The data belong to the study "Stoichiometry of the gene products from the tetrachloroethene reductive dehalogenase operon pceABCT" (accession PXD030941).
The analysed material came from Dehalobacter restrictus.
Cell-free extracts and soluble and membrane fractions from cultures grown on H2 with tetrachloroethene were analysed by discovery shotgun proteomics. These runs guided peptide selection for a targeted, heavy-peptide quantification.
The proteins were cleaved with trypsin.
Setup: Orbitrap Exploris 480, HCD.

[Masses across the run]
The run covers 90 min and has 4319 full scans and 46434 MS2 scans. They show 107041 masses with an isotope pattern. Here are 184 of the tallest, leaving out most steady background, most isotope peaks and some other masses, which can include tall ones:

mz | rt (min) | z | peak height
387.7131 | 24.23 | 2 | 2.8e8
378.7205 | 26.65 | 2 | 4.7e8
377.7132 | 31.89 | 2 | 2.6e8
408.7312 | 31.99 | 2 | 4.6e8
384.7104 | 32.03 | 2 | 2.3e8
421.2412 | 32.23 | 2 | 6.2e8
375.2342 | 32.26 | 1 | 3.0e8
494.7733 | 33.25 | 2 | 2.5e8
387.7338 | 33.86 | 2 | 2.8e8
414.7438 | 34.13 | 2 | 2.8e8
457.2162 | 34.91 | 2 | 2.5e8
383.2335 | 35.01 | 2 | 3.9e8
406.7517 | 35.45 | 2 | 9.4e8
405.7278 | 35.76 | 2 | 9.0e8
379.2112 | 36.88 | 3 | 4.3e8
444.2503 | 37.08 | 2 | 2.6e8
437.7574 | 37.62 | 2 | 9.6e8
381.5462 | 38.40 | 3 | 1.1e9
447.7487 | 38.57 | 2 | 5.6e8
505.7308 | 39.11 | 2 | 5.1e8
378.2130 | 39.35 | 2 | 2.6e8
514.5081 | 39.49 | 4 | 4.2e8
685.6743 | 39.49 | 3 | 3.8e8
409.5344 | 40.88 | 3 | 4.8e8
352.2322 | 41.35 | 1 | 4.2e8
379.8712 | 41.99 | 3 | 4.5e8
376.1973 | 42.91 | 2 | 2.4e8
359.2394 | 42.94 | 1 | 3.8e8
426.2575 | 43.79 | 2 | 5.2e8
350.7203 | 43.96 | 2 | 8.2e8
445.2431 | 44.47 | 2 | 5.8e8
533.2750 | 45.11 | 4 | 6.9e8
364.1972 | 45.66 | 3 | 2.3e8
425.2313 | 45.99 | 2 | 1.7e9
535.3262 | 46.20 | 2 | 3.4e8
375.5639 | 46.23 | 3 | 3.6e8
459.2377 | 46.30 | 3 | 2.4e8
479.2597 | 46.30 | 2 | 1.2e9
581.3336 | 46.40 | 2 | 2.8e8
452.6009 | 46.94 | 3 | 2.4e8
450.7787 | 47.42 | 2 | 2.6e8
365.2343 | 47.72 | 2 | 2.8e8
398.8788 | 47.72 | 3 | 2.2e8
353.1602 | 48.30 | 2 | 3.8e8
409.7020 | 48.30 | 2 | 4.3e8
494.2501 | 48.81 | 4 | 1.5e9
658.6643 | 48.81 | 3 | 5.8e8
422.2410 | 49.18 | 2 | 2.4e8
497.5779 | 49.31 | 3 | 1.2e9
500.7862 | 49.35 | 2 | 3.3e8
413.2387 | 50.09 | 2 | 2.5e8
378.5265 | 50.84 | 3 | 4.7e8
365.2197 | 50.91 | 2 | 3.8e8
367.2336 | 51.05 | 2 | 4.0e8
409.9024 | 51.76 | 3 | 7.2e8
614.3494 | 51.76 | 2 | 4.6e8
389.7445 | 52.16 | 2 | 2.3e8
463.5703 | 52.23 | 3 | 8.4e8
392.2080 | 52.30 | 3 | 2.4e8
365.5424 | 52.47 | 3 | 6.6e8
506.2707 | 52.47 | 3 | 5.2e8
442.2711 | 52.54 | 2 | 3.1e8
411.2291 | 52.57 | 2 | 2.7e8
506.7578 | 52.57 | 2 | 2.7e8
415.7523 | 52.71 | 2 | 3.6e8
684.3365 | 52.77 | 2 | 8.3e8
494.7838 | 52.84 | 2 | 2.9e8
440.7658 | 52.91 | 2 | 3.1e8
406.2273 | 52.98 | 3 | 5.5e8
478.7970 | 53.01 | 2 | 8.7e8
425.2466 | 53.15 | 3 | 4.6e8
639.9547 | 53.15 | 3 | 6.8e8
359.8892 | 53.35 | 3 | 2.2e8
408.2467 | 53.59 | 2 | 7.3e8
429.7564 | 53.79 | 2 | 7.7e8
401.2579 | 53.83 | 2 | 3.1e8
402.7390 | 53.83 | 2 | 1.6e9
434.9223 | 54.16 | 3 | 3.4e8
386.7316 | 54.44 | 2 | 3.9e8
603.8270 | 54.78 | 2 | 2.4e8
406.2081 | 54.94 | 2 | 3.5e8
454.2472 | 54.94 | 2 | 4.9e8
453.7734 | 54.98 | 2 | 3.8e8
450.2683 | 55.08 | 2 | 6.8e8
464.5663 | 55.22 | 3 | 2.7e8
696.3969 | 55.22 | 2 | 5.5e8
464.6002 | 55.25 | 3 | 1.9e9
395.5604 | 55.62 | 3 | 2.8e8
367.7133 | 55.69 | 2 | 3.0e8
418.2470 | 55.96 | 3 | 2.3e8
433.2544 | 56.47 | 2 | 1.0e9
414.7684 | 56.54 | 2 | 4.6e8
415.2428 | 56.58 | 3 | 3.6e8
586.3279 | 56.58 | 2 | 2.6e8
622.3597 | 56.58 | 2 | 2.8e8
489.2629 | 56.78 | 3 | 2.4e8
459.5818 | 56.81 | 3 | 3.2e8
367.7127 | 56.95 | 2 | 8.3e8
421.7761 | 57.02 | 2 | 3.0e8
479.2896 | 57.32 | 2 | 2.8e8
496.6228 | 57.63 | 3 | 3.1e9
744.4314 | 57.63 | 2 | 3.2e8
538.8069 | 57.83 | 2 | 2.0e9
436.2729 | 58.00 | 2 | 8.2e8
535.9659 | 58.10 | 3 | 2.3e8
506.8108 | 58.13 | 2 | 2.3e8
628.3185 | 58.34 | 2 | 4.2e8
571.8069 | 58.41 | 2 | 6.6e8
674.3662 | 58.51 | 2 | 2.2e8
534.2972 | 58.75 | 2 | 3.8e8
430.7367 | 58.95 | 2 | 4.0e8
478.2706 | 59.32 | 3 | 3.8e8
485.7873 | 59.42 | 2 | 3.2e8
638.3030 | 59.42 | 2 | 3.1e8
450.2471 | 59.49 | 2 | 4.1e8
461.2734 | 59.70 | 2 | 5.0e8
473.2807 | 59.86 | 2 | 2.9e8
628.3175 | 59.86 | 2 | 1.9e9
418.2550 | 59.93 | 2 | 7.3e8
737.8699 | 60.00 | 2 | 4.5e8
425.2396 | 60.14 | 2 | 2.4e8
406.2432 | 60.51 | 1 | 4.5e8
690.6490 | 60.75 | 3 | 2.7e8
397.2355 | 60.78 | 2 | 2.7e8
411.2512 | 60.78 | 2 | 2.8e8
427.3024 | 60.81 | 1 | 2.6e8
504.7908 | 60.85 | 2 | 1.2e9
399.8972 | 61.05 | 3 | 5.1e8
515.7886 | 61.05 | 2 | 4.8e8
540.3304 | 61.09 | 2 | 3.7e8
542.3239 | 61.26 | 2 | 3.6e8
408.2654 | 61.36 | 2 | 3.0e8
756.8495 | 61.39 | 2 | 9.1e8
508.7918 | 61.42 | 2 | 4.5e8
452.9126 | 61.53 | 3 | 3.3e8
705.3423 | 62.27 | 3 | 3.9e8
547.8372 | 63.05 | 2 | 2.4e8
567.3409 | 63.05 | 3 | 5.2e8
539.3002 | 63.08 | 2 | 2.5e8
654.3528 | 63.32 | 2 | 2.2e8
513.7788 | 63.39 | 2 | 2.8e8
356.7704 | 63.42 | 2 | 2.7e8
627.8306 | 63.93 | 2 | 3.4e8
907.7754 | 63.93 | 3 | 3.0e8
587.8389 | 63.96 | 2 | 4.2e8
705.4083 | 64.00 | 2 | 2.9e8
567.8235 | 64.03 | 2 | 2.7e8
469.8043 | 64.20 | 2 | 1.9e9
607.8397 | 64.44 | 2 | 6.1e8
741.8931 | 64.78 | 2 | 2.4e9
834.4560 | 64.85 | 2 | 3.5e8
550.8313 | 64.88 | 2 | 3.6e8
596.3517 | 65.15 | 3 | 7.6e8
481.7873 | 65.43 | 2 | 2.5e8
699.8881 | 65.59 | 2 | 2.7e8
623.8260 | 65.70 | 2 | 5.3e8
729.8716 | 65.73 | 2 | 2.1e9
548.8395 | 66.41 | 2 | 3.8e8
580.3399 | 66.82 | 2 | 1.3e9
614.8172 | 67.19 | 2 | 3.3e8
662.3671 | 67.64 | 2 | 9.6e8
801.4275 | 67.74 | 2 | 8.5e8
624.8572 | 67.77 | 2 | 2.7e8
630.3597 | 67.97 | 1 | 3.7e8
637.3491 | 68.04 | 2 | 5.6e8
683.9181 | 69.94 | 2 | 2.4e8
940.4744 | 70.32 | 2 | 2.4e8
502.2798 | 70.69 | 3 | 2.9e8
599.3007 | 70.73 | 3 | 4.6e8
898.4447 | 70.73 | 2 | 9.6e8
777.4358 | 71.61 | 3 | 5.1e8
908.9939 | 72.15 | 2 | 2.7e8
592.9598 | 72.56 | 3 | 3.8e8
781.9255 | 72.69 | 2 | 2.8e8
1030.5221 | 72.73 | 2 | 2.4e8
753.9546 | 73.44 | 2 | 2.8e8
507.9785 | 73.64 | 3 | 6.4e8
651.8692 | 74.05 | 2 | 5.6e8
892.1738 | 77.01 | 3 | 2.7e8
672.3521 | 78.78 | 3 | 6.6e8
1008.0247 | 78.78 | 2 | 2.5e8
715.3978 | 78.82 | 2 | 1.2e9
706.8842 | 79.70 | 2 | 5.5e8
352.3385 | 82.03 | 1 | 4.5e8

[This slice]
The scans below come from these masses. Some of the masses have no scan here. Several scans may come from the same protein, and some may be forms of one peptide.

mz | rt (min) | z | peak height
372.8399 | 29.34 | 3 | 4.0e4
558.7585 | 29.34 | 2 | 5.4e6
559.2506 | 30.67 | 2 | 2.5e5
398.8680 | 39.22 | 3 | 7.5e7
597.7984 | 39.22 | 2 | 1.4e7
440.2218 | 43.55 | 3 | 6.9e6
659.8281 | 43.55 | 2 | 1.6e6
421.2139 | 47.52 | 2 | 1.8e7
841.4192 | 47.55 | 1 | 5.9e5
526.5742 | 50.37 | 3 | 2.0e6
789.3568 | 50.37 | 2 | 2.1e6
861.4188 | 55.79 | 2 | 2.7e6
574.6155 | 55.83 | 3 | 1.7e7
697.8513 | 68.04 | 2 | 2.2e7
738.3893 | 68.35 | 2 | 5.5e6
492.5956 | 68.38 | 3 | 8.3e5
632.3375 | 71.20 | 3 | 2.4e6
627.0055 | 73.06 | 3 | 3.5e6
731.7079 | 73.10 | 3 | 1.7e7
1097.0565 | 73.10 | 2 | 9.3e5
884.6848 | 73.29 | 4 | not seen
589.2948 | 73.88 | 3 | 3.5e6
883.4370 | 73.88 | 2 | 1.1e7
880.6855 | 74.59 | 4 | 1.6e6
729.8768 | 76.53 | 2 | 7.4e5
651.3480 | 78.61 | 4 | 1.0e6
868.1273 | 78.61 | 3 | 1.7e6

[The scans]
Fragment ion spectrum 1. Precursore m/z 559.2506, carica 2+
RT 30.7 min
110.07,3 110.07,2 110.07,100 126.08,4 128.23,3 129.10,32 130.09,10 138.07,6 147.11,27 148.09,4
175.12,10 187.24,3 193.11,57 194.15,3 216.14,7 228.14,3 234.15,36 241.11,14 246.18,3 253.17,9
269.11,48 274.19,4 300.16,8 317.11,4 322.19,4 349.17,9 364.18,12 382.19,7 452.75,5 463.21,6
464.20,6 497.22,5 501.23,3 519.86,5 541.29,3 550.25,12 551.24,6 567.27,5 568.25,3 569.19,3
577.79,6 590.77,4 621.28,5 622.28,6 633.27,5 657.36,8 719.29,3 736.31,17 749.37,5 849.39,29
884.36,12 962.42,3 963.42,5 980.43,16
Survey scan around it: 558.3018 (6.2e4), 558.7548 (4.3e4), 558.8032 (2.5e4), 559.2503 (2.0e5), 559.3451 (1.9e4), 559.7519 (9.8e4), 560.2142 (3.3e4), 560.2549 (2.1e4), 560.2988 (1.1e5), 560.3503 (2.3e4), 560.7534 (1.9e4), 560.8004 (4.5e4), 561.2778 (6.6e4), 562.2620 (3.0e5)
First choice: HMIN[Deamidated]ASNDSK
Match confidence: 95%
Interpreted peaks: imm(H) (110.07); y1-H2O (129.10); y1-NH3 (130.09); y1 (147.11); y2-H2O (216.14); y2 (234.15); a2 (241.11); b2 (269.11); internal-IN[Deamidated]A (300.16); internal-SND (317.11); y3 (349.17); b3-H2O (364.18); b3 (382.19); y4 (463.21); b4 (497.22); y5 (550.25); b5 (568.25); y6 (621.28); y7-NH3 (719.29); y7 (736.31); y8 (849.39); b8 (884.36); y9-H2O (962.42); y9 (980.43)

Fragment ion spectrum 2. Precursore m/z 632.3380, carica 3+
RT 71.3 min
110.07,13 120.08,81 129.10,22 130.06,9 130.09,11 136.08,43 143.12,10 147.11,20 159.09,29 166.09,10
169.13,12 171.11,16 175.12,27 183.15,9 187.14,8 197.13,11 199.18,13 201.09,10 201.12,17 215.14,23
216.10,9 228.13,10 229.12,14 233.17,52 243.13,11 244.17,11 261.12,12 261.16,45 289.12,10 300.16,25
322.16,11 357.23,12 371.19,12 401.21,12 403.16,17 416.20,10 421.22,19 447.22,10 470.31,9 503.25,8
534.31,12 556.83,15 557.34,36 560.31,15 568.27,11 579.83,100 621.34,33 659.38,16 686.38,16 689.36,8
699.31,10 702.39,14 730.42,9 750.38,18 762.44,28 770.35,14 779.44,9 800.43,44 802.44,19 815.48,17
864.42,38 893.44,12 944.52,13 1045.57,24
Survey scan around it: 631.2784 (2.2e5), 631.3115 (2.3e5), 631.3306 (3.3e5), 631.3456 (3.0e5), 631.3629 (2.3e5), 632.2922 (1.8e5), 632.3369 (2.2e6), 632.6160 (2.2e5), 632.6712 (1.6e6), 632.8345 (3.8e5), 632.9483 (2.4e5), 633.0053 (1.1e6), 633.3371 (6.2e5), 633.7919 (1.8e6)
First choice: IFVAEVASTLNESLVM[Oxidation]R
Match confidence: 99%
Interpreted peaks: imm(F) (120.08); y1 (175.12); a2 (233.17); b2 (261.16); internal-VAE (300.16); y2 (322.16); y3-CH4SO (357.23); internal-AEVA (371.19); y3 (421.22); internal-FVAE (447.22); y4-CH4SO (470.31); y4 (534.31); y5-CH4SO (557.34); b5 (560.31); y5 (621.34); b6 (659.38); y6-CH4SO (686.38); b7 (730.42); y6 (750.38); y7-CH4SO (800.43); y7 (864.42)

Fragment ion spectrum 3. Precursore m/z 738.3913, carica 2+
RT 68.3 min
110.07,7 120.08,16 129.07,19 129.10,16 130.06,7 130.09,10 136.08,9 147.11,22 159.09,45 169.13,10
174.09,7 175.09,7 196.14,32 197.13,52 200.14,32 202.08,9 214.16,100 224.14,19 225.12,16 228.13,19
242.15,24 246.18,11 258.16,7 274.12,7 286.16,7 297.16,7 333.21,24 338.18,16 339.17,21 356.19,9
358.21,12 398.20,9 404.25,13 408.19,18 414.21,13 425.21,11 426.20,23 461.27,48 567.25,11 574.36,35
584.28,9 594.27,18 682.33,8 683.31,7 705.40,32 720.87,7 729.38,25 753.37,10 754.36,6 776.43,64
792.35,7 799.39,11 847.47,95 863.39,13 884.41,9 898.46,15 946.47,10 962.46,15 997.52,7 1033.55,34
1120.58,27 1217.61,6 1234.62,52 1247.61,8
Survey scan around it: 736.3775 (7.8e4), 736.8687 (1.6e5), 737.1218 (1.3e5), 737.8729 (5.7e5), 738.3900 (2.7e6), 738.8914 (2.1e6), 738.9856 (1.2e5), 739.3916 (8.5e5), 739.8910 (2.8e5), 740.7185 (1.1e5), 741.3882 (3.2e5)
First choice: QINSWAAMLGASVK
Match confidence: 99%
Interpreted peaks: internal-GA (129.07); y1-H2O (129.10); y1-NH3 (130.09); y1 (147.11); imm(W) (159.09); internal-NS-CO (174.09); internal-IN-CO (200.14); internal-NS (202.08); a2 (214.16); b2-H2O (224.14); b2-NH3 (225.12); internal-IN (228.13); b2 (242.15); y2 (246.18); internal-SW (274.12); y3 (333.21); b3-H2O (338.18); b3-NH3 (339.17); b3 (356.19); y4 (404.25); b4-H2O (425.21); b4-NH3 (426.20); y5 (461.27); y6 (574.36); b6-H2O (682.33); b6-NH3 (683.31); y7 (705.40); precursor-H2O++ (729.38); b7-H2O (753.37); y8 (776.43); y9 (847.47); b8-H2O (884.41); y10 (1033.55); y11 (1120.58); y12-NH3 (1217.61); y12 (1234.62)

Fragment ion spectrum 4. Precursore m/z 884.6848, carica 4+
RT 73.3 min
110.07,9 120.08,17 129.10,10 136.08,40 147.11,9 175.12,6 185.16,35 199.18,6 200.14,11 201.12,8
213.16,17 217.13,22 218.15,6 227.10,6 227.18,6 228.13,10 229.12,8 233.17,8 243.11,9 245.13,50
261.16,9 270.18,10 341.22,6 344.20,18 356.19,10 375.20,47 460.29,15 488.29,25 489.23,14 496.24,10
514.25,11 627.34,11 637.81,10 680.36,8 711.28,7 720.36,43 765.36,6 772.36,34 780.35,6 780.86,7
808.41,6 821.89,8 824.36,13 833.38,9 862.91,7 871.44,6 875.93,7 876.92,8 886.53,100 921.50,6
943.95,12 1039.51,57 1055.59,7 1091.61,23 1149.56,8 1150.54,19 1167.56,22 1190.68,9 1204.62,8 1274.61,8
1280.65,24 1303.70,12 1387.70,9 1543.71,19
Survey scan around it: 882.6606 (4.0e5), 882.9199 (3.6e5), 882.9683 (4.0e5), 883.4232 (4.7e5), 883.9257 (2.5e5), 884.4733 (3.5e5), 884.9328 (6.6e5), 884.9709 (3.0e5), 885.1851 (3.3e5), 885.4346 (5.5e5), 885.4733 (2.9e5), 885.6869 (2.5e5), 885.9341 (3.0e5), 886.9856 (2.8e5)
First choice: VLGVTELHM[Oxidation]YDIYVPFVPEMDTHIPFEEAK
Match confidence: 90%
Interpreted peaks: imm(H) (110.07); imm(F) (120.08); y1-H2O (129.10); imm(Y) (136.08); y1 (147.11); a2 (185.16); y2-H2O (200.14); y2-NH3 (201.12); b2 (213.16); y2 (218.15); b3 (270.18); internal-VPF (344.20); b11++ (637.81); internal-PEMDTH (711.28); y6 (720.36); y13++ (772.36); y14++ (821.89); y16++ (943.95); b11 (1274.61); b12 (1387.70); y13 (1543.71)
Another precursor seems to contribute: LFNIIQPDEAYFGLK (2+, m/z 884.47): b2 (261.16); b3 (375.20); b4 (488.29); y9 (1039.51); y10 (1167.56); y11 (1280.65)

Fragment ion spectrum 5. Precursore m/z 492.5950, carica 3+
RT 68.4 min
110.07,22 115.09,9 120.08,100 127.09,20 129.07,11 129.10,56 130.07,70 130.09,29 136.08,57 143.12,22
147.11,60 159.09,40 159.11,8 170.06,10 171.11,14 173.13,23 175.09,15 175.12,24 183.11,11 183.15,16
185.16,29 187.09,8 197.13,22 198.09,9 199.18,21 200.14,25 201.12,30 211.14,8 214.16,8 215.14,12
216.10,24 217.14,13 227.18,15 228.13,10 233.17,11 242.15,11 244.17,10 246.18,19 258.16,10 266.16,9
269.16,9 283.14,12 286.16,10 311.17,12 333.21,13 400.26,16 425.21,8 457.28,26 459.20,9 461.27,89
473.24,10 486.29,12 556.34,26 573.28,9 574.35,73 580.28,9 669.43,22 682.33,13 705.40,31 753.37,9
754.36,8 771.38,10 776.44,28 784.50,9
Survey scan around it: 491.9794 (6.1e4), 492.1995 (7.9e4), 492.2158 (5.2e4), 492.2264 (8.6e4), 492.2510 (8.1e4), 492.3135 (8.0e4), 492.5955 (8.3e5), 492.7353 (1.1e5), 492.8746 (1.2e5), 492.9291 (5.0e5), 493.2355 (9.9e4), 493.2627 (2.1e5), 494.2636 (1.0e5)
The same neutral mass as scan 3, at another charge and at about the same time. The peaks in common include that scan's b2, y1, y2, y3, y5, y6, y7 and y8.
First choice: QINSWAAMLGASVK
Match confidence: 99%
Interpreted peaks: y1-H2O (129.10); y1-NH3 (130.09); y1 (147.11); imm(W) (159.09); internal-GAS-H2O (198.09); a2 (214.16); internal-GAS (216.10); b2 (242.15); y2 (246.18); y3 (333.21); b4-H2O (425.21); internal-NSWA (459.20); y5 (461.27); y6-H2O (556.34); y6 (574.35); b6-H2O (682.33); y7 (705.40); b7-H2O (753.37); b7-NH3 (754.36); b7 (771.38); y8 (776.44)

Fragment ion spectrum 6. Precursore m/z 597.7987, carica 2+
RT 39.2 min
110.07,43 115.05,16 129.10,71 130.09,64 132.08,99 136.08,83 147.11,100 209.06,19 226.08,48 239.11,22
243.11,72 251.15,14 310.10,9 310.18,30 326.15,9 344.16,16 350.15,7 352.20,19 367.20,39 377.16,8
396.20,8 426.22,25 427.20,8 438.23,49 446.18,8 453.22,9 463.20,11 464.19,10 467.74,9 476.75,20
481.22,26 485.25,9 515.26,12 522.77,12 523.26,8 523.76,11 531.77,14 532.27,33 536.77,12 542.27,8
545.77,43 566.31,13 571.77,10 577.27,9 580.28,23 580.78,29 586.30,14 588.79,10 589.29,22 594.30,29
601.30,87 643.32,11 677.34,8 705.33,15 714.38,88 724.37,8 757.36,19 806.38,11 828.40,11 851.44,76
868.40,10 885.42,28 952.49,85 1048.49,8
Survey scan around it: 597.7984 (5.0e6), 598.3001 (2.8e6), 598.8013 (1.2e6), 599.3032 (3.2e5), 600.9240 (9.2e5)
First choice: NQTHLYAGYK
Match confidence: 99%
Interpreted peaks: imm(H) (110.07); y1-H2O (129.10); y1-NH3 (130.09); imm(Y) (136.08); y1 (147.11); b2-NH3 (226.08); internal-TH (239.11); b2 (243.11); internal-HL (251.15); y2 (310.18); b3-H2O (326.15); b3 (344.16); internal-THL (352.20); y3 (367.20); y7++ (426.22); y4 (438.23); a4 (453.22); b4-H2O (463.20); b4-NH3 (464.19); y8-H2O++ (467.74); y8++ (476.75); b4 (481.22); internal-HLYA (485.25); internal-THLY (515.26); y9-H2O++ (531.77); y9-NH3++ (532.27); a5 (566.31); b5-NH3 (577.27); precursor-H2O++ (588.79); precursor-NH3++ (589.29); b5 (594.30); y5 (601.30); y6 (714.38); b6 (757.36); b7 (828.40); y7 (851.44); b8-NH3 (868.40); b8 (885.42); y8 (952.49); b9 (1048.49)

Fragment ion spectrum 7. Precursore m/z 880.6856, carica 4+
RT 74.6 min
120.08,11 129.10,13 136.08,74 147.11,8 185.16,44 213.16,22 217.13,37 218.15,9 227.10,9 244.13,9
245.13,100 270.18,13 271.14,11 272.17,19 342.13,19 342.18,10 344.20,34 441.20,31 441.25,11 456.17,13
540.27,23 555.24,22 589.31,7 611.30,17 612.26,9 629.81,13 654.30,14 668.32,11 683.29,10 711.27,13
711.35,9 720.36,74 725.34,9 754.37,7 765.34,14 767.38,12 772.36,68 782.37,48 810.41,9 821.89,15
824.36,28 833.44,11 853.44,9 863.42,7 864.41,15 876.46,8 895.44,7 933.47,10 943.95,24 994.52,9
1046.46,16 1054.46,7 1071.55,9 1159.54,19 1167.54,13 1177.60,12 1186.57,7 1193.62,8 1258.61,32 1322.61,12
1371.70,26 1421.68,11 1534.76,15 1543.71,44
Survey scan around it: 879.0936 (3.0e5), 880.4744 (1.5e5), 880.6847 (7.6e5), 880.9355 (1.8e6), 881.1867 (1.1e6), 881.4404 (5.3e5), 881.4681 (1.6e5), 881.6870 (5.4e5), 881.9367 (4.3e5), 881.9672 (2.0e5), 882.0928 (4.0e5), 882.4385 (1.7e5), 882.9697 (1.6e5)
Relative to scan 4, the neutral mass is about 16.00 Da lighter. Shared peaks include that scan's b3, y1, y2, y6, y13, y13++, y14++ and y16++. Shifted by that mass, divided by the ion's charge: scan 4's b11 to 1258.61, b11++ to 629.81, b12 to 1371.70.
First choice: VLGVTELHMYDIYVPFVPEMDTHIPFEEAK
Match confidence: 99%
Interpreted peaks: imm(F) (120.08); y1-H2O (129.10); imm(Y) (136.08); y1 (147.11); a2 (185.16); b2 (213.16); internal-PF-CO (217.13); y2 (218.15); internal-PE (227.10); internal-PF (245.13); b3 (270.18); internal-VPF (344.20); internal-YDIY (555.24); b11++ (629.81); y6 (720.36); y13++ (772.36); y14++ (821.89); y7 (833.44); y16++ (943.95); y9 (1071.55); y10 (1186.57); b11 (1258.61); b12 (1371.70); b13 (1534.76); y13 (1543.71)

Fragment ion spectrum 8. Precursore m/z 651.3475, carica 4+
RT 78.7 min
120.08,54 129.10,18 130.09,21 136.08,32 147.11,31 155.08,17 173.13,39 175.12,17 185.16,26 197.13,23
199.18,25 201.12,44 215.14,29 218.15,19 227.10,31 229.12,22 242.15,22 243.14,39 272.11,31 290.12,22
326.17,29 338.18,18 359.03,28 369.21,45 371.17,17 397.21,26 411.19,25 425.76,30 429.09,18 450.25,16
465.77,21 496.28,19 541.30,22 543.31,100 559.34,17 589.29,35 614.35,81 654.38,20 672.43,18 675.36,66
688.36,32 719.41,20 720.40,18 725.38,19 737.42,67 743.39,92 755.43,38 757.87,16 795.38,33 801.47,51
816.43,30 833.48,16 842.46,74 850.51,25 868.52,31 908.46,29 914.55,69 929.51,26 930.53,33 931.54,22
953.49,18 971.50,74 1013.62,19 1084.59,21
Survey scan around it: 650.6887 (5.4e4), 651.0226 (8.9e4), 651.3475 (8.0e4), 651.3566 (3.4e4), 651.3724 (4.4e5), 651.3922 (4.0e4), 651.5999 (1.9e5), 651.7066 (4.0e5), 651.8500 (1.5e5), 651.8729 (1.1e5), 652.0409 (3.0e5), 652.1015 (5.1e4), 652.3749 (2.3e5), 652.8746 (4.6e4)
First choice: VPLSVYDALIQTVHDYLPQFQR
Match confidence: 60%
Interpreted peaks: imm(F) (120.08); imm(Y) (136.08); y1 (175.12); b2 (197.13); y5++ (338.18); y3 (450.25); y5 (675.36); y12-NH3++ (757.87)
Another precursor seems to contribute: QLADIITLLEVEAPEVAK (3+, m/z 651.37): y1 (147.11); y2 (218.15); b2 (242.15); b5 (541.30); y5 (543.31); y6 (614.35); b6 (654.38); y7 (743.39); b7 (755.43); y8 (842.46); b8 (868.52); y9 (971.50); y10 (1084.59)

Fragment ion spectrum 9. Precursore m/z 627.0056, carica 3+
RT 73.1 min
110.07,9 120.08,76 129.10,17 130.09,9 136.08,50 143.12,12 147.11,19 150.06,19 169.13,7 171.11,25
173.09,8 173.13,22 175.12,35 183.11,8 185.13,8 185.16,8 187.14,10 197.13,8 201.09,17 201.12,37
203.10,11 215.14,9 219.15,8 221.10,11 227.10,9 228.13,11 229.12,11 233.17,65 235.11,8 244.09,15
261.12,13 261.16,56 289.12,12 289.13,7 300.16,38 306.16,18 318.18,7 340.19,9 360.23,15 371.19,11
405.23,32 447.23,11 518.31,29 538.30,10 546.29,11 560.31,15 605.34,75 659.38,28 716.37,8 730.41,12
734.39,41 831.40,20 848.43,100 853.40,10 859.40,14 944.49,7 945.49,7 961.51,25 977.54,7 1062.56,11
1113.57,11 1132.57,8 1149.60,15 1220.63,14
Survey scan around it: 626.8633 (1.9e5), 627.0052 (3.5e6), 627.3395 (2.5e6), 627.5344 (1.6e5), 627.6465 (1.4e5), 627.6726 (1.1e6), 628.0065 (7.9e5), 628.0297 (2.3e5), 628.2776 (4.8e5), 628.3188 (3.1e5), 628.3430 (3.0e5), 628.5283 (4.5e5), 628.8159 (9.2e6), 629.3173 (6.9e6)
Compared with scan 2, the neutral mass is about 16.00 Da lighter. Shared peaks include that scan's b2, b5, b6, b7 and y1. Shifted by that mass: that scan's y2 to 306.16, y3 to 405.23, y4 to 518.31, y5 to 605.34, y6 to 734.39.
First choice: IFVAEVASTLNESLVMR
Match confidence: 99%
Interpreted peaks: imm(F) (120.08); internal-VA-CO (143.12); internal-VA (171.11); internal-AE-CO (173.09); internal-SL-CO (173.13); y1 (175.12); internal-SL-H2O (183.11); internal-TL-CO (187.14); internal-TL-H2O (197.13); internal-AE (201.09); internal-SL (201.12); internal-TL (215.14); internal-LN (228.13); internal-EV (229.12); a2 (233.17); internal-NE (244.09); b2 (261.16); y2-NH3 (289.13); internal-VAE (300.16); y2 (306.16); internal-FVA (318.18); b3 (360.23); internal-AEVA (371.19); y3 (405.23); internal-FVAE (447.23); y4 (518.31); b5 (560.31); y5 (605.34); b6 (659.38); y6-H2O (716.37); b7 (730.41); y6 (734.39); y7-NH3 (831.40); y7 (848.43); y8-NH3 (944.49); y8-NH3 iso1 (945.49); y8 (961.51); y9 (1062.56); y10-NH3 (1132.57); y10 (1149.60); y11 (1220.63)

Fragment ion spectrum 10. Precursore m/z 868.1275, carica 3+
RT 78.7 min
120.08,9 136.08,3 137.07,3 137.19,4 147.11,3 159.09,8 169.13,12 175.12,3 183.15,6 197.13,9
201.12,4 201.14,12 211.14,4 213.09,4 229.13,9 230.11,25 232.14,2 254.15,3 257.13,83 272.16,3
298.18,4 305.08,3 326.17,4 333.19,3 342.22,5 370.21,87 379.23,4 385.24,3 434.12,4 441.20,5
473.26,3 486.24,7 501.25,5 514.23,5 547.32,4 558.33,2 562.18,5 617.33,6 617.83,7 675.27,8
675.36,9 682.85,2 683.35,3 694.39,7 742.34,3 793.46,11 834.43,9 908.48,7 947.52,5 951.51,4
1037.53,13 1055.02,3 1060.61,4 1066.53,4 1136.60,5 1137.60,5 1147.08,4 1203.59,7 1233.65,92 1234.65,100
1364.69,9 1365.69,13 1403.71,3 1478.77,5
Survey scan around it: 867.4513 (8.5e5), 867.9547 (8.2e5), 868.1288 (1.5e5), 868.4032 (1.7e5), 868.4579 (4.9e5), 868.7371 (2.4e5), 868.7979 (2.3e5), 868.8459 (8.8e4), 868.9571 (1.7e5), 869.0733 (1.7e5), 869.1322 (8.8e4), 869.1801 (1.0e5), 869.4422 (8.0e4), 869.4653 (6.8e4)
First choice: VPLSVYDALIQTVHDYLPQFQR
Match confidence: 90%
Interpreted peaks: imm(F) (120.08); imm(Y) (136.08); a2 (169.13); y1 (175.12); b2 (197.13); b4-H2O (379.23); y5 (675.36); y7 (951.51); y8 (1066.53); y19++ (1147.08); y9 (1203.59); y11 (1403.71)

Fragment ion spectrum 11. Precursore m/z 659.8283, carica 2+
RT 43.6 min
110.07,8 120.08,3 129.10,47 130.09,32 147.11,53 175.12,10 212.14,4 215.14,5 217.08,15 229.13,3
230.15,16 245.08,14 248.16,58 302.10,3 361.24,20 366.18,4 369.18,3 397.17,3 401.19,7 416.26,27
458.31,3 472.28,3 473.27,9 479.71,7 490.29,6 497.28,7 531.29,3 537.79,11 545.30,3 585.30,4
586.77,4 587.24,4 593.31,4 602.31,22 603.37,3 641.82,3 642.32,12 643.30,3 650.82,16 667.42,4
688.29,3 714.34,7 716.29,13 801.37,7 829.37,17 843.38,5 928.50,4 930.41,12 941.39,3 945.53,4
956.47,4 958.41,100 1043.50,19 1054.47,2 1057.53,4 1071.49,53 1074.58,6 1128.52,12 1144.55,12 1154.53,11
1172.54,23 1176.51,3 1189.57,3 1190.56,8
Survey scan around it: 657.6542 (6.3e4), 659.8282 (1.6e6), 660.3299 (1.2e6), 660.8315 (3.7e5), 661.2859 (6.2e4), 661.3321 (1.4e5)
First choice: DEEGREIELTK
Match confidence: 99%
Interpreted peaks: y1-H2O (129.10); y1-NH3 (130.09); y1 (147.11); internal-LT (215.14); a2 (217.08); y2-H2O (230.15); b2 (245.08); y2 (248.16); y3 (361.24); y4-H2O (472.28); y8++ (473.27); b8++ (479.71); y4 (490.29); y9++ (537.79); b10++ (586.77); b5 (587.24); y10-H2O++ (593.31); y10++ (602.31); y5 (603.37); precursor-H2O++ (650.82); a6 (688.29); b6 (716.29); a7 (801.37); b7 (829.37); a8 (930.41); b8-NH3 (941.39); y8 (945.53); b8 (958.41); a9 (1043.50); b9-NH3 (1054.47); b9 (1071.49); y9 (1074.58); a10 (1144.55); b10-H2O (1154.53); b10 (1172.54)

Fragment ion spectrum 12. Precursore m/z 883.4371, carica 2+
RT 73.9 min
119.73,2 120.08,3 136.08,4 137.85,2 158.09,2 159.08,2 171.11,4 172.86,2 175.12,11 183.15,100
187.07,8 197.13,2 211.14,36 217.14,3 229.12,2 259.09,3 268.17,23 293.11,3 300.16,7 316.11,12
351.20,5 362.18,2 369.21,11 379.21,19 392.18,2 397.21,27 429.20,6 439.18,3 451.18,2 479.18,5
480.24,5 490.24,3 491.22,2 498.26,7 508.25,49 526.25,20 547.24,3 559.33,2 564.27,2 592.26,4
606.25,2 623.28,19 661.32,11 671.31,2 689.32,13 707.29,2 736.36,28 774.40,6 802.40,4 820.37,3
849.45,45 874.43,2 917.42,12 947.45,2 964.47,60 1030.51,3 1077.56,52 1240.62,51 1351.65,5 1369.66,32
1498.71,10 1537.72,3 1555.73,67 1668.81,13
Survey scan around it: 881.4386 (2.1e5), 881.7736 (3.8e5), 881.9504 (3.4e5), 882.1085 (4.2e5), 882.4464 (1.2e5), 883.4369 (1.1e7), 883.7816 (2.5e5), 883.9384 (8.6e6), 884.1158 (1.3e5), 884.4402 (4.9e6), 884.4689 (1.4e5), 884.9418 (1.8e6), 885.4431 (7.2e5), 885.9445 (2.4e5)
First choice: PLGEEYLDILDEGFR
Match confidence: 99%
Interpreted peaks: imm(F) (120.08); imm(Y) (136.08); y1-NH3 (158.09); internal-GE-CO (159.08); internal-LG (171.11); y1 (175.12); a2 (183.15); internal-GE (187.07); b2 (211.14); internal-LD (229.12); internal-EE (259.09); b3 (268.17); internal-EY (293.11); internal-LGE (300.16); internal-GEE (316.11); y3-NH3 (362.18); a4 (369.21); y3 (379.21); internal-YLD (392.18); b4 (397.21); internal-LGEE (429.20); internal-GEEY (479.18); y4-H2O (490.24); y4-NH3 (491.22); a5 (498.26); y4 (508.25); b5 (526.25); y5-NH3 (606.25); y5 (623.28); a6 (661.32); b6-H2O (671.31); b6 (689.32); y6 (736.36); a7 (774.40); b7 (802.40); y7 (849.45); precursor-H2O++ (874.43); b8 (917.42); y8-NH3 (947.45); y8 (964.47); b9 (1030.51); y9 (1077.56); y10 (1240.62); y11-H2O (1351.65); y11 (1369.66); y12 (1498.71); y13-H2O (1537.72); y13 (1555.73); y14 (1668.81)

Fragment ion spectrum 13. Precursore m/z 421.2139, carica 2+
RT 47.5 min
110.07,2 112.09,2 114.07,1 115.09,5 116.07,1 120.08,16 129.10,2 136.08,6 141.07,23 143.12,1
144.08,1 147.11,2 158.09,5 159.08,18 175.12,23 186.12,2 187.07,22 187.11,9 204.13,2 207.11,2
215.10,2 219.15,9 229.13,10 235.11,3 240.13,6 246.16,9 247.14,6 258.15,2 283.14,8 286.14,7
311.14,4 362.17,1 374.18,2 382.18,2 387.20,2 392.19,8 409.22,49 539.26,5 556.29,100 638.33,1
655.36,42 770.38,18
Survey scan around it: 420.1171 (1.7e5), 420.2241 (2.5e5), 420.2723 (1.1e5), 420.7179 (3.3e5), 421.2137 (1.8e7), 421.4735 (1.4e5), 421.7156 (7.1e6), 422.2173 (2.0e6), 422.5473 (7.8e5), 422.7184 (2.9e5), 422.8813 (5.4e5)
First choice: ADVFYAR
Match confidence: 99%
Interpreted peaks: imm(R-NH3) (112.09); imm(F) (120.08); imm(Y) (136.08); y1-NH3 (158.09); a2 (159.08); y1 (175.12); b2 (187.07); internal-DV-CO (187.11); internal-YA-CO (207.11); internal-DV (215.10); internal-VF-CO (219.15); y2-NH3 (229.13); internal-YA (235.11); y2 (246.16); internal-VF (247.14); a3 (258.15); internal-FY-CO (283.14); b3 (286.14); internal-FY (311.14); internal-DVF (362.17); internal-FYA (382.18); y3-NH3 (392.19); y3 (409.22); y4-NH3 (539.26); y4 (556.29); y5-NH3 (638.33); y5 (655.36); y6 (770.38)

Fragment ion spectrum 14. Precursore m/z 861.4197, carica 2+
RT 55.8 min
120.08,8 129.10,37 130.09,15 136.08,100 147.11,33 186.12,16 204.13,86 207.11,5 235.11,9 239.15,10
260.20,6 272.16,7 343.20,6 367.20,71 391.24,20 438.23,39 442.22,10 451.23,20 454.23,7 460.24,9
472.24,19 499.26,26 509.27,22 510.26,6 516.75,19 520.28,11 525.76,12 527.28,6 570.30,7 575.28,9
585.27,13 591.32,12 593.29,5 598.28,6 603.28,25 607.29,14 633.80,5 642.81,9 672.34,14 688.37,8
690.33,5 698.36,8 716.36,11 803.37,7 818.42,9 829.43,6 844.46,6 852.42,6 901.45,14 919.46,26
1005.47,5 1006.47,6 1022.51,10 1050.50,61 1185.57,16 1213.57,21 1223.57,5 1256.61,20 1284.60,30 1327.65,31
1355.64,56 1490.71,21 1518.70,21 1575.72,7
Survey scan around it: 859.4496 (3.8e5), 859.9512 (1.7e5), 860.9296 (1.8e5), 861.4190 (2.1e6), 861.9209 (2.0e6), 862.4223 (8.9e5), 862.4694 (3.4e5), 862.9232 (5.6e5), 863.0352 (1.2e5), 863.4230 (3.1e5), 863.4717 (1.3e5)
First choice: VRQDAFTTMYAAYGK
Match confidence: 99%
Interpreted peaks: imm(F) (120.08); y1-H2O (129.10); y1-NH3 (130.09); imm(Y) (136.08); y1 (147.11); y2-H2O (186.12); y2 (204.13); internal-YA-CO (207.11); internal-YA (235.11); b2-NH3 (239.15); y3 (367.20); y4 (438.23); b8-H2O++ (451.23); b8++ (460.24); b4 (499.26); y5 (509.27); b9-H2O++ (516.75); b9++ (525.76); b5 (570.30); b10-H2O++ (598.28); y11-H2O++ (603.28); b10++ (607.29); b11-H2O++ (633.80); b11++ (642.81); y6 (672.34); y7 (803.37); b7 (818.42); precursor-H2O++ (852.42); b8-H2O (901.45); b8 (919.46); y9 (1005.47); y9 iso1 (1006.47); a9 (1022.51); b9 (1050.50); a10 (1185.57); b10 (1213.57); y11 (1223.57); a11 (1256.61); b11 (1284.60); a12 (1327.65); b12 (1355.64); a13 (1490.71); b13 (1518.70); b14 (1575.72)

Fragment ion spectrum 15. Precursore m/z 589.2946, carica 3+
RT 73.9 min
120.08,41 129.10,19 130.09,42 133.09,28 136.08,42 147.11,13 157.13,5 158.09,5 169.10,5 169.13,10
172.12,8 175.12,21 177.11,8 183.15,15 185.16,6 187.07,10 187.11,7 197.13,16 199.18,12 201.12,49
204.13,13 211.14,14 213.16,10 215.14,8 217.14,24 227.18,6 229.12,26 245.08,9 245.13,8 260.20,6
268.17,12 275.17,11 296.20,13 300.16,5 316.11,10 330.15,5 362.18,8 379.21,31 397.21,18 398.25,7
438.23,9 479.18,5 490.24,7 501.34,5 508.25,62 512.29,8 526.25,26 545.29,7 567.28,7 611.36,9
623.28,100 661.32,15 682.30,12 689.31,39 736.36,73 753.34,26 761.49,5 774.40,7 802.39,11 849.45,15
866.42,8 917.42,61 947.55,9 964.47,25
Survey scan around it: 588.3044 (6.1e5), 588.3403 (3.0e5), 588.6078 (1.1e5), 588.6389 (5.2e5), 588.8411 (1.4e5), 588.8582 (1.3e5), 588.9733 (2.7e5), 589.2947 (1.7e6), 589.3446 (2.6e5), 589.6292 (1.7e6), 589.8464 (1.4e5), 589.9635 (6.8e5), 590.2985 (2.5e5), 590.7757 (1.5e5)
Same neutral mass as scan 12, in a different charge state and at about the same time. Shared peaks include that scan's b8, y1, y3, y4, y5, y6, y7 and y8.
First choice: PLGEEYLDILDEGFR
Match confidence: 99%
Interpreted peaks: imm(F) (120.08); imm(Y) (136.08); y1-NH3 (158.09); y1 (175.12); a2 (183.15); internal-GE (187.07); internal-IL-CO (199.18); internal-LD-CO (201.12); b2 (211.14); internal-IL (227.18); internal-LD (229.12); internal-DE (245.08); b3 (268.17); internal-LGE (300.16); internal-GEE (316.11); y3-NH3 (362.18); y3 (379.21); b4 (397.21); internal-GEEY (479.18); y4-H2O (490.24); y4 (508.25); b5 (526.25); y5 (623.28); a6 (661.32); b6 (689.31); y6 (736.36); y7 (849.45); b8 (917.42); y8 (964.47)

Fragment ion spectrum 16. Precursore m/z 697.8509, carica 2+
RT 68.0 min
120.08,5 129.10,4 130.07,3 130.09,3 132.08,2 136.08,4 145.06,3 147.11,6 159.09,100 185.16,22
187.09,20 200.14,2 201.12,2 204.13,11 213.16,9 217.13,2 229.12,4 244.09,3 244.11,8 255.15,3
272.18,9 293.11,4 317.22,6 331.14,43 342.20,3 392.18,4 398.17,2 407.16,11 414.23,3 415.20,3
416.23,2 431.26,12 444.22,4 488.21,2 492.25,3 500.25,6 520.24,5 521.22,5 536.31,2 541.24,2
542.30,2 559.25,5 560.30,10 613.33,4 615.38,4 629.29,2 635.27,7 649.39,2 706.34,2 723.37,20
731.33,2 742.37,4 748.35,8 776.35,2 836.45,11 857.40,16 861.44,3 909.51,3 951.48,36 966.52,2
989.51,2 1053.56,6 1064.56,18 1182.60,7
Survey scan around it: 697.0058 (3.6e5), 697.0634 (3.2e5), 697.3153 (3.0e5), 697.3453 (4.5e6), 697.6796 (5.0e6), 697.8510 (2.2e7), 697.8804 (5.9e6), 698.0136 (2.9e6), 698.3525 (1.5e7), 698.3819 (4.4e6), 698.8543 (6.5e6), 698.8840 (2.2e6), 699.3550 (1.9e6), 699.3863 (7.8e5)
First choice: SGWIDIYENIGK
Match confidence: 99%
Interpreted peaks: y1-H2O (129.10); y1-NH3 (130.09); imm(Y) (136.08); b2 (145.06); y1 (147.11); imm(W) (159.09); internal-ID-CO (201.12); y2 (204.13); internal-ID (229.12); internal-EN (244.09); internal-GW (244.11); internal-YE (293.11); y3 (317.22); b3 (331.14); internal-DIY (392.18); internal-YEN (407.16); y4-NH3 (414.23); internal-WID (415.20); a4 (416.23); y4 (431.26); b4 (444.22); internal-IYEN (520.24); internal-DIYE (521.22); b5-H2O (541.24); y5-H2O (542.30); b5 (559.25); y5 (560.30); y6-NH3 (706.34); y6 (723.37); y7 (836.45); y8 (951.48); y9 (1064.56)
Another precursor seems to contribute: VIESGPYLEIFK (2+, m/z 697.88): b2 (213.16); b3 (342.20); y4 (536.31); y5 (649.39); y7 (909.51); y8 (966.52); y9 (1053.56); y10 (1182.60)

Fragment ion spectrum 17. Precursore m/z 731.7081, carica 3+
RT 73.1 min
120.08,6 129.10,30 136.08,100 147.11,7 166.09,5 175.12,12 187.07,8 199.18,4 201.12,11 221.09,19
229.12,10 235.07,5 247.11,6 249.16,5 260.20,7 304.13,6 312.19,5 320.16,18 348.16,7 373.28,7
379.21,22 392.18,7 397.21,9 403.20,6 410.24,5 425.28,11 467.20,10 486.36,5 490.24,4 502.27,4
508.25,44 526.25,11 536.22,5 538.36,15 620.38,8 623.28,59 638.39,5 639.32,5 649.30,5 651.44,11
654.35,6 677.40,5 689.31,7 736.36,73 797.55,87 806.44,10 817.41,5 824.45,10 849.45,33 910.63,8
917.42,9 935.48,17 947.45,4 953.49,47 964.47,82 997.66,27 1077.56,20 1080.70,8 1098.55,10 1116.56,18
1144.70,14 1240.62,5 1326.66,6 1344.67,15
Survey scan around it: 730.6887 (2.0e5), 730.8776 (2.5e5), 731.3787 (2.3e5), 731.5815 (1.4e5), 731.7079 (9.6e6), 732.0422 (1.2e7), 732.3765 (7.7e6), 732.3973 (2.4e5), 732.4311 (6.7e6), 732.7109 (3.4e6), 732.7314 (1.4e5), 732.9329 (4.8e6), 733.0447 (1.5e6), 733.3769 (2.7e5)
Compared with scan 15, this peptide measures about 427.24 Da heavier. The peaks in common include scan 15's y1, y3, y4, y5, y6, y7 and y8. Shifted by that mass: scan 15's b2 to 638.39 (b6 here), b4 to 824.45 (b8 here), b5 to 953.49 (b9 here), b6 to 1116.56 (b10 here), b8 to 1344.67 (b12 here).
First choice: EGLKPLGEEYLDILDEGFR
Match confidence: 99%
Interpreted peaks: imm(F) (120.08); imm(Y) (136.08); y1 (175.12); b2 (187.07); internal-LD-CO (201.12); internal-LD (229.12); y3 (379.21); internal-YLD (392.18); internal-PLGE (397.21); b4-H2O (410.24); y4-H2O (490.24); y4 (508.25); internal-PLGEE (526.25); b6-H2O (620.38); y5 (623.28); b6 (638.39); b7-H2O (677.40); internal-PLGEEY (689.31); y6 (736.36); b8-H2O (806.44); b8 (824.45); y7 (849.45); b9-H2O (935.48); y8-NH3 (947.45); b9 (953.49); y8 (964.47); y9 (1077.56); b10-H2O (1098.55); b10 (1116.56); y10 (1240.62); b12-H2O (1326.66); b12 (1344.67)
Another precursor seems to contribute: YGVM[Oxidation]SIPTLLLIK (2+, m/z 732.43): y1 (147.11); b2 (221.09); y2 (260.20); b3 (320.16); y3 (373.28); b4 (467.20); y4 (486.36); y7 (797.55); y8 (910.63); y9 (997.66); y10 (1144.70)

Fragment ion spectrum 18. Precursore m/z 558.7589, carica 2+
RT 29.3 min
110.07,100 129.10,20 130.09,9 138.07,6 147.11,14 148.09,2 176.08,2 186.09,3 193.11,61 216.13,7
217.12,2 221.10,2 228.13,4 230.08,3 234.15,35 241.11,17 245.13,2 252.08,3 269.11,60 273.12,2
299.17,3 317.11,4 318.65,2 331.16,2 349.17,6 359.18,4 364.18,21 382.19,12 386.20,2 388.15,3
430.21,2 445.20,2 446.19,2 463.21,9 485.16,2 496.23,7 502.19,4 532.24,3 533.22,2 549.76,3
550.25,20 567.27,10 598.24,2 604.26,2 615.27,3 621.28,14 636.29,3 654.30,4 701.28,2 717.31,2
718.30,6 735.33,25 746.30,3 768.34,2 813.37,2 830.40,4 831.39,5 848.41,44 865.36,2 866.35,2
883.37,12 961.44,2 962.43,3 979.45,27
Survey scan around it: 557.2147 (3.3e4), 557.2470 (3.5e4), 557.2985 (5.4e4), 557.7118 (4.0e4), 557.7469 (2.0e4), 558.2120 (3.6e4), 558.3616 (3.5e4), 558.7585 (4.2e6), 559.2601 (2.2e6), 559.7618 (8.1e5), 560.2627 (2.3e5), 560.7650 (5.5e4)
Against scan 1, this peptide measures about 0.98 Da lighter. Recurring here: that scan's b2, b3, y1, y2, y3, y4, y5 and y6. Shifted by that mass: that scan's b4 to 496.23, b5 to 567.27, b8 to 883.37, y7 to 735.33, y8 to 848.41.
First choice: HMINASNDSK
Match confidence: 99%
Interpreted peaks: imm(H) (110.07); y1-H2O (129.10); y1-NH3 (130.09); y1 (147.11); internal-NA (186.09); y2-H2O (216.13); y2-NH3 (217.12); internal-IN (228.13); internal-ND (230.08); y2 (234.15); a2 (241.11); internal-MI (245.13); b2 (269.11); internal-NAS (273.12); internal-INA (299.17); internal-SND (317.11); b6-H2O++ (318.65); y3-H2O (331.16); y3 (349.17); internal-MIN (359.18); b3-H2O (364.18); b3 (382.19); internal-INAS (386.20); internal-ASND (388.15); internal-MINA (430.21); y4-H2O (445.20); y4-NH3 (446.19); y4 (463.21); b4 (496.23); y5-H2O (532.24); y5-NH3 (533.22); precursor-H2O++ (549.76); y5 (550.25); b5 (567.27); y6-NH3 (604.26); y6 (621.28); b6-H2O (636.29); b6 (654.30); y7-H2O (717.31); y7-NH3 (718.30); y7 (735.33); b7 (768.34); y8-H2O (830.40); y8-NH3 (831.39); y8 (848.41); b8-H2O (865.36); b8-NH3 (866.35); b8 (883.37); y9-H2O (961.44); y9-NH3 (962.43); y9 (979.45)

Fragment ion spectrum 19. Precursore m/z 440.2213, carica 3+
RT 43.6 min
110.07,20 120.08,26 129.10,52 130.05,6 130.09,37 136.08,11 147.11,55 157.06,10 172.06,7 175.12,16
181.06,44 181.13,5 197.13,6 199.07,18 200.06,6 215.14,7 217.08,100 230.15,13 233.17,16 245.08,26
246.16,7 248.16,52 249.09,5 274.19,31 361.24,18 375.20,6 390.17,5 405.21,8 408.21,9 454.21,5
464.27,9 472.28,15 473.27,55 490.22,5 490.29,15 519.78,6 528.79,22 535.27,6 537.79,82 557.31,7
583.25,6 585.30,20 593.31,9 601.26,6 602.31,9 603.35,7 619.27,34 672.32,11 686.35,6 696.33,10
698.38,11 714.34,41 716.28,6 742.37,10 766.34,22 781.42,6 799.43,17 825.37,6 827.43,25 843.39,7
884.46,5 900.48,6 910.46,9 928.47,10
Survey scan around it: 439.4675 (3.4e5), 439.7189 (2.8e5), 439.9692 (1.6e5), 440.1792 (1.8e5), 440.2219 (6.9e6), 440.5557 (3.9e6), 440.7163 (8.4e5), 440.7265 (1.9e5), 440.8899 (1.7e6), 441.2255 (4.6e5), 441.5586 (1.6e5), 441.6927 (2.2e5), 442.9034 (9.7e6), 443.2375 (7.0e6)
The same neutral mass as scan 11, in a different charge state and at about the same time. Recurring here: scan 11's b6, y1, y2, y3, y4, y8++, y9++ and y10++.
First choice: DEEGREIELTK
Match confidence: 99%
Interpreted peaks: y1-H2O (129.10); y1-NH3 (130.09); y1 (147.11); internal-LT-H2O (197.13); internal-LT (215.14); a2 (217.08); y2-H2O (230.15); b2 (245.08); y2 (248.16); y3 (361.24); y8-H2O++ (464.27); y4-H2O (472.28); y8++ (473.27); y4 (490.29); y9-H2O++ (528.79); y9++ (537.79); y10-H2O++ (593.31); y10++ (602.31); b6 (716.28)

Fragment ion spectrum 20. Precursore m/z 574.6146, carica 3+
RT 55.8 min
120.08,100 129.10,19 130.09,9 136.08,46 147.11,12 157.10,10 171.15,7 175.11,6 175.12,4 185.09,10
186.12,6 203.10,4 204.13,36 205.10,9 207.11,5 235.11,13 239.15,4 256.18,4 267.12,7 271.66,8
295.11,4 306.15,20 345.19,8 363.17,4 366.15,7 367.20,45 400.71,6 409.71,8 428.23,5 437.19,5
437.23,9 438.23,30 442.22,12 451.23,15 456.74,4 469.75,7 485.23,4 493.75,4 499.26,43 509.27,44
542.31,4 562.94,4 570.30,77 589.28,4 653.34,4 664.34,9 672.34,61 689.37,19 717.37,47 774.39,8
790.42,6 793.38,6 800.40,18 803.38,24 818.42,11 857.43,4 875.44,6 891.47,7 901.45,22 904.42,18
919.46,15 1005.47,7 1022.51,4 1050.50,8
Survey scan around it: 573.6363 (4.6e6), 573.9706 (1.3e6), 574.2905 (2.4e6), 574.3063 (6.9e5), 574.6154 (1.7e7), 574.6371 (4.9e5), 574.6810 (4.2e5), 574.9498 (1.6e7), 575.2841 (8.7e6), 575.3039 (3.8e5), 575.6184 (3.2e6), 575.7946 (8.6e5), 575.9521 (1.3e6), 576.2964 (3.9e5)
The same neutral mass as scan 14, at another charge and at about the same time. Recurring here: scan 14's y1, y2, y3, y4, y5, y6, y7 and y9.
First choice: VRQDAFTTMYAAYGK
Match confidence: 99%
Interpreted peaks: b2-NH3++ (120.08); y1-H2O (129.10); y1-NH3 (130.09); imm(Y) (136.08); y1 (147.11); internal-TT-CO (175.11); internal-TT-H2O (185.09); y2-H2O (186.12); internal-TT (203.10); y2 (204.13); internal-YA-CO (207.11); internal-YA (235.11); b2-NH3 (239.15); b2 (256.18); internal-MY-CO (267.12); internal-MY (295.11); internal-YAA (306.15); internal-AAYG (363.17); internal-MYA (366.15); y3 (367.20); b7-H2O++ (400.71); b7++ (409.71); internal-MYAA (437.19); y4 (438.23); b8-H2O++ (451.23); b4 (499.26); y5 (509.27); a5 (542.31); b5 (570.30); y6 (672.34); a6 (689.37); b6 (717.37); a7 (790.42); b7-H2O (800.40); y7 (803.38); b7 (818.42); a8 (891.47); b8-H2O (901.45); y8 (904.42); b8 (919.46); y9 (1005.47); a9 (1022.51); b9 (1050.50)

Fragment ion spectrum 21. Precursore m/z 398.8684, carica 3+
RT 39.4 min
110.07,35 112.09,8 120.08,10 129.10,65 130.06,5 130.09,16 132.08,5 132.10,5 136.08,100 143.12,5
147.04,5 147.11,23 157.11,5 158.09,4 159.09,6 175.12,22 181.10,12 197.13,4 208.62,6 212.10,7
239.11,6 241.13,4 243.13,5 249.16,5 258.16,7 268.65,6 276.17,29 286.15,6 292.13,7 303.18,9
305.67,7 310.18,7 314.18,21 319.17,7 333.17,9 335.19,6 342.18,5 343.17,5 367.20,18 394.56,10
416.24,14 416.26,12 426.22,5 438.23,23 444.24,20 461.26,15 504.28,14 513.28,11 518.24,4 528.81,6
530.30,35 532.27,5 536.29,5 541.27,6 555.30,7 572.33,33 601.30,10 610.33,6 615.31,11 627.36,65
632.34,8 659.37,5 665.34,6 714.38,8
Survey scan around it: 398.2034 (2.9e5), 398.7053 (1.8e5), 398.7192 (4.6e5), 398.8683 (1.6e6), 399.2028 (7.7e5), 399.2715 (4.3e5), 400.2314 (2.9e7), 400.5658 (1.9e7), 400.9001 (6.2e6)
The same neutral mass as scan 6, at another charge and at about the same time. The peaks in common include scan 6's y1, y2, y3, y4, y5 and y6.
First choice: NQTHLYAGYK
Match confidence: 99%
Interpreted peaks: imm(H) (110.07); y1-H2O (129.10); y1-NH3 (130.09); imm(Y) (136.08); y1 (147.11); internal-YAG (292.13); y2 (310.18); y3 (367.20); y4 (438.23); y9-NH3++ (532.27); y5 (601.30); y6 (714.38)

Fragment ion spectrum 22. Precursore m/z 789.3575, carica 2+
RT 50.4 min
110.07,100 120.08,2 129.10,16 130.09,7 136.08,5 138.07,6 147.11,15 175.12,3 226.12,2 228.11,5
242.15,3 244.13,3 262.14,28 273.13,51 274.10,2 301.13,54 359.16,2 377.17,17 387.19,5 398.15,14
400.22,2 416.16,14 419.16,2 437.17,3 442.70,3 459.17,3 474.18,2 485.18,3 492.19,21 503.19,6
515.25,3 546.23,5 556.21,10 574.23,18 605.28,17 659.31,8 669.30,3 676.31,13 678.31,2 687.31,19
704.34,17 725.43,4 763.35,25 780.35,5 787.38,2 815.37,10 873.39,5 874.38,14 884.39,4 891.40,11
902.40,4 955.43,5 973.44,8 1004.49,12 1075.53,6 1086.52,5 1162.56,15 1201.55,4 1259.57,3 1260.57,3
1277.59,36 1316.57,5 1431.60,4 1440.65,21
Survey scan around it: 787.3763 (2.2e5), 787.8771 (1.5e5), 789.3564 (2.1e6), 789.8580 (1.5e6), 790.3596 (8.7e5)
First choice: HYDSAIQSALDDDK
Match confidence: 99%
Interpreted peaks: imm(H) (110.07); y1-H2O (129.10); y1-NH3 (130.09); imm(Y) (136.08); y1 (147.11); internal-IQ (242.15); y2-H2O (244.13); y2 (262.14); a2 (273.13); internal-DSA (274.10); b2 (301.13); y3-H2O (359.16); y3 (377.17); internal-DSAI (387.19); b3-H2O (398.15); internal-SAIQ (400.22); b3 (416.16); internal-YDSA (437.17); b8-H2O++ (442.70); internal-LDDD (459.17); y4-H2O (474.18); b4-H2O (485.18); y4 (492.19); b4 (503.19); a5 (546.23); b5-H2O (556.21); b5 (574.23); y5 (605.28); a6 (659.31); b6-H2O (669.30); y6 (676.31); b6 (687.31); y7 (763.35); precursor-H2O++ (780.35); a7 (787.38); b7 (815.37); y8-H2O (873.39); y8-NH3 (874.38); b8-H2O (884.39); y8 (891.40); b8 (902.40); b9-H2O (955.43); b9 (973.44); y9 (1004.49); y10 (1075.53); b10 (1086.52); y11 (1162.56); b11 (1201.55); y12-H2O (1259.57); y12-H2O iso1 (1260.57); y12 (1277.59); b12 (1316.57); b13 (1431.60); y13 (1440.65)

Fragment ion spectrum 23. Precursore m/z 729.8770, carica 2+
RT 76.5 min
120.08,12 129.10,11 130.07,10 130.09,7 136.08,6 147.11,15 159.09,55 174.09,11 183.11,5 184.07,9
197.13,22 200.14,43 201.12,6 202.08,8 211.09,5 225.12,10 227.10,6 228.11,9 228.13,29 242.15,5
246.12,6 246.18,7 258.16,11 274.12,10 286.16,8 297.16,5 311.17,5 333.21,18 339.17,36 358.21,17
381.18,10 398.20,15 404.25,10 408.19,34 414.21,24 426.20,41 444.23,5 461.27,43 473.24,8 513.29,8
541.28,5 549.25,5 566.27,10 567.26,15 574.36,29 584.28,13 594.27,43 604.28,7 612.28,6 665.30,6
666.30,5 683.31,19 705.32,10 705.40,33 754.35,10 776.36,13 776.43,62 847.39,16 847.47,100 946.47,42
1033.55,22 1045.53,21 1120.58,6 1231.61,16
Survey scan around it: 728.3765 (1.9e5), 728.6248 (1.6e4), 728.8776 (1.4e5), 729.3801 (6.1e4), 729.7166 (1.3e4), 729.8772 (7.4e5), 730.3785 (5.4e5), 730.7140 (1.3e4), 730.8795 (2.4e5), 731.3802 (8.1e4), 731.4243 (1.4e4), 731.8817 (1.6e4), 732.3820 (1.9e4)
Against scan 5, this peptide measures about 17.02 Da lighter. Recurring here: that scan's y1, y2, y3, y5, y6, y7 and y8. Shifted by that mass: scan 5's b2 to 225.12, b7 to 754.35.
First choice: [Gln->pyro-Glu]-QINSWAAMLGASVK
Match confidence: 99%
Interpreted peaks: y1-H2O (129.10); y1-NH3 (130.09); y1 (147.11); imm(W) (159.09); internal-NS-CO (174.09); internal-NS-H2O (184.07); a2 (197.13); internal-IN-CO (200.14); internal-NS (202.08); b2 (225.12); internal-IN (228.13); internal-LGA (242.15); internal-SW-CO (246.12); y2 (246.18); internal-SW (274.12); a3 (311.17); y3 (333.21); b3 (339.17); a4 (398.20); y4 (404.25); b4-H2O (408.19); b4 (426.20); y5 (461.27); y6 (574.36); a5 (584.28); b5-H2O (594.27); b5 (612.28); b6-H2O (665.30); b6 (683.31); y7 (705.40); b7 (754.35); y8 (776.43); y9 (847.47); y10 (1033.55); y11 (1120.58)

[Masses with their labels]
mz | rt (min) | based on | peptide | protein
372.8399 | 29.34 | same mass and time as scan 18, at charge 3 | HMINASNDSK | pepF
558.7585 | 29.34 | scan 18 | HMINASNDSK | pepF
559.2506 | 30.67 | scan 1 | HMIN[Deamidated]ASNDSK | pepF
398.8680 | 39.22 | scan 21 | NQTHLYAGYK | pepF
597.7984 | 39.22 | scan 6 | NQTHLYAGYK | pepF
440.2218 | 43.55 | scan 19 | DEEGREIELTK | pepF
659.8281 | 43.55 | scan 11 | DEEGREIELTK | pepF
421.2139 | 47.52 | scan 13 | ADVFYAR | pepF
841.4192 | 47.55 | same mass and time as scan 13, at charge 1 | ADVFYAR | pepF
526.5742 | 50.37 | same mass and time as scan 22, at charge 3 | HYDSAIQSALDDDK | pepF
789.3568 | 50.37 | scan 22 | HYDSAIQSALDDDK | pepF
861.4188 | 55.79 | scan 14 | VRQDAFTTMYAAYGK | pepF
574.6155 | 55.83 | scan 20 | VRQDAFTTMYAAYGK | pepF
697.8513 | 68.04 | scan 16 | SGWIDIYENIGK | pepF
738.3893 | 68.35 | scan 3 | QINSWAAMLGASVK | pepF
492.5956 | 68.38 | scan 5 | QINSWAAMLGASVK | pepF
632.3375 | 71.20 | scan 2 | IFVAEVASTLNESLVM[Oxidation]R | pepF
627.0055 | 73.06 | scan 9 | IFVAEVASTLNESLVMR | pepF
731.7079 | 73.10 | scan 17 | EGLKPLGEEYLDILDEGFR | pepF
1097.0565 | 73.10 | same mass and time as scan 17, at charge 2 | EGLKPLGEEYLDILDEGFR | pepF
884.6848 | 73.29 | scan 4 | VLGVTELHM[Oxidation]YDIYVPFVPEMDTHIPFEEAK | pepF
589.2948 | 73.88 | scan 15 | PLGEEYLDILDEGFR | pepF
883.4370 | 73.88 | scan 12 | PLGEEYLDILDEGFR | pepF
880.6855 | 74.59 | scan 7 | VLGVTELHMYDIYVPFVPEMDTHIPFEEAK | pepF
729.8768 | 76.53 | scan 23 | [Gln->pyro-Glu]-QINSWAAMLGASVK | pepF
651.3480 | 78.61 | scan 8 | VPLSVYDALIQTVHDYLPQFQR (uncertain) | pepF, if the peptide is right
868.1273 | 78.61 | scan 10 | VPLSVYDALIQTVHDYLPQFQR | pepF

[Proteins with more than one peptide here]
- Scans 1, 2, 3, 4, 5, 6, 7, 9, 10, 11, 12, 13, 14, 15, 16, 17, 18, 19, 20, 21, 22 and 23: 13 peptides of Oligopeptidase F (pepF, A0A857DHE3). These scans cover residues 188-198, 212-247, 250-285, 293-322, 327-357 and 403-439 of its 599 residues. Scan 8 may belong here too.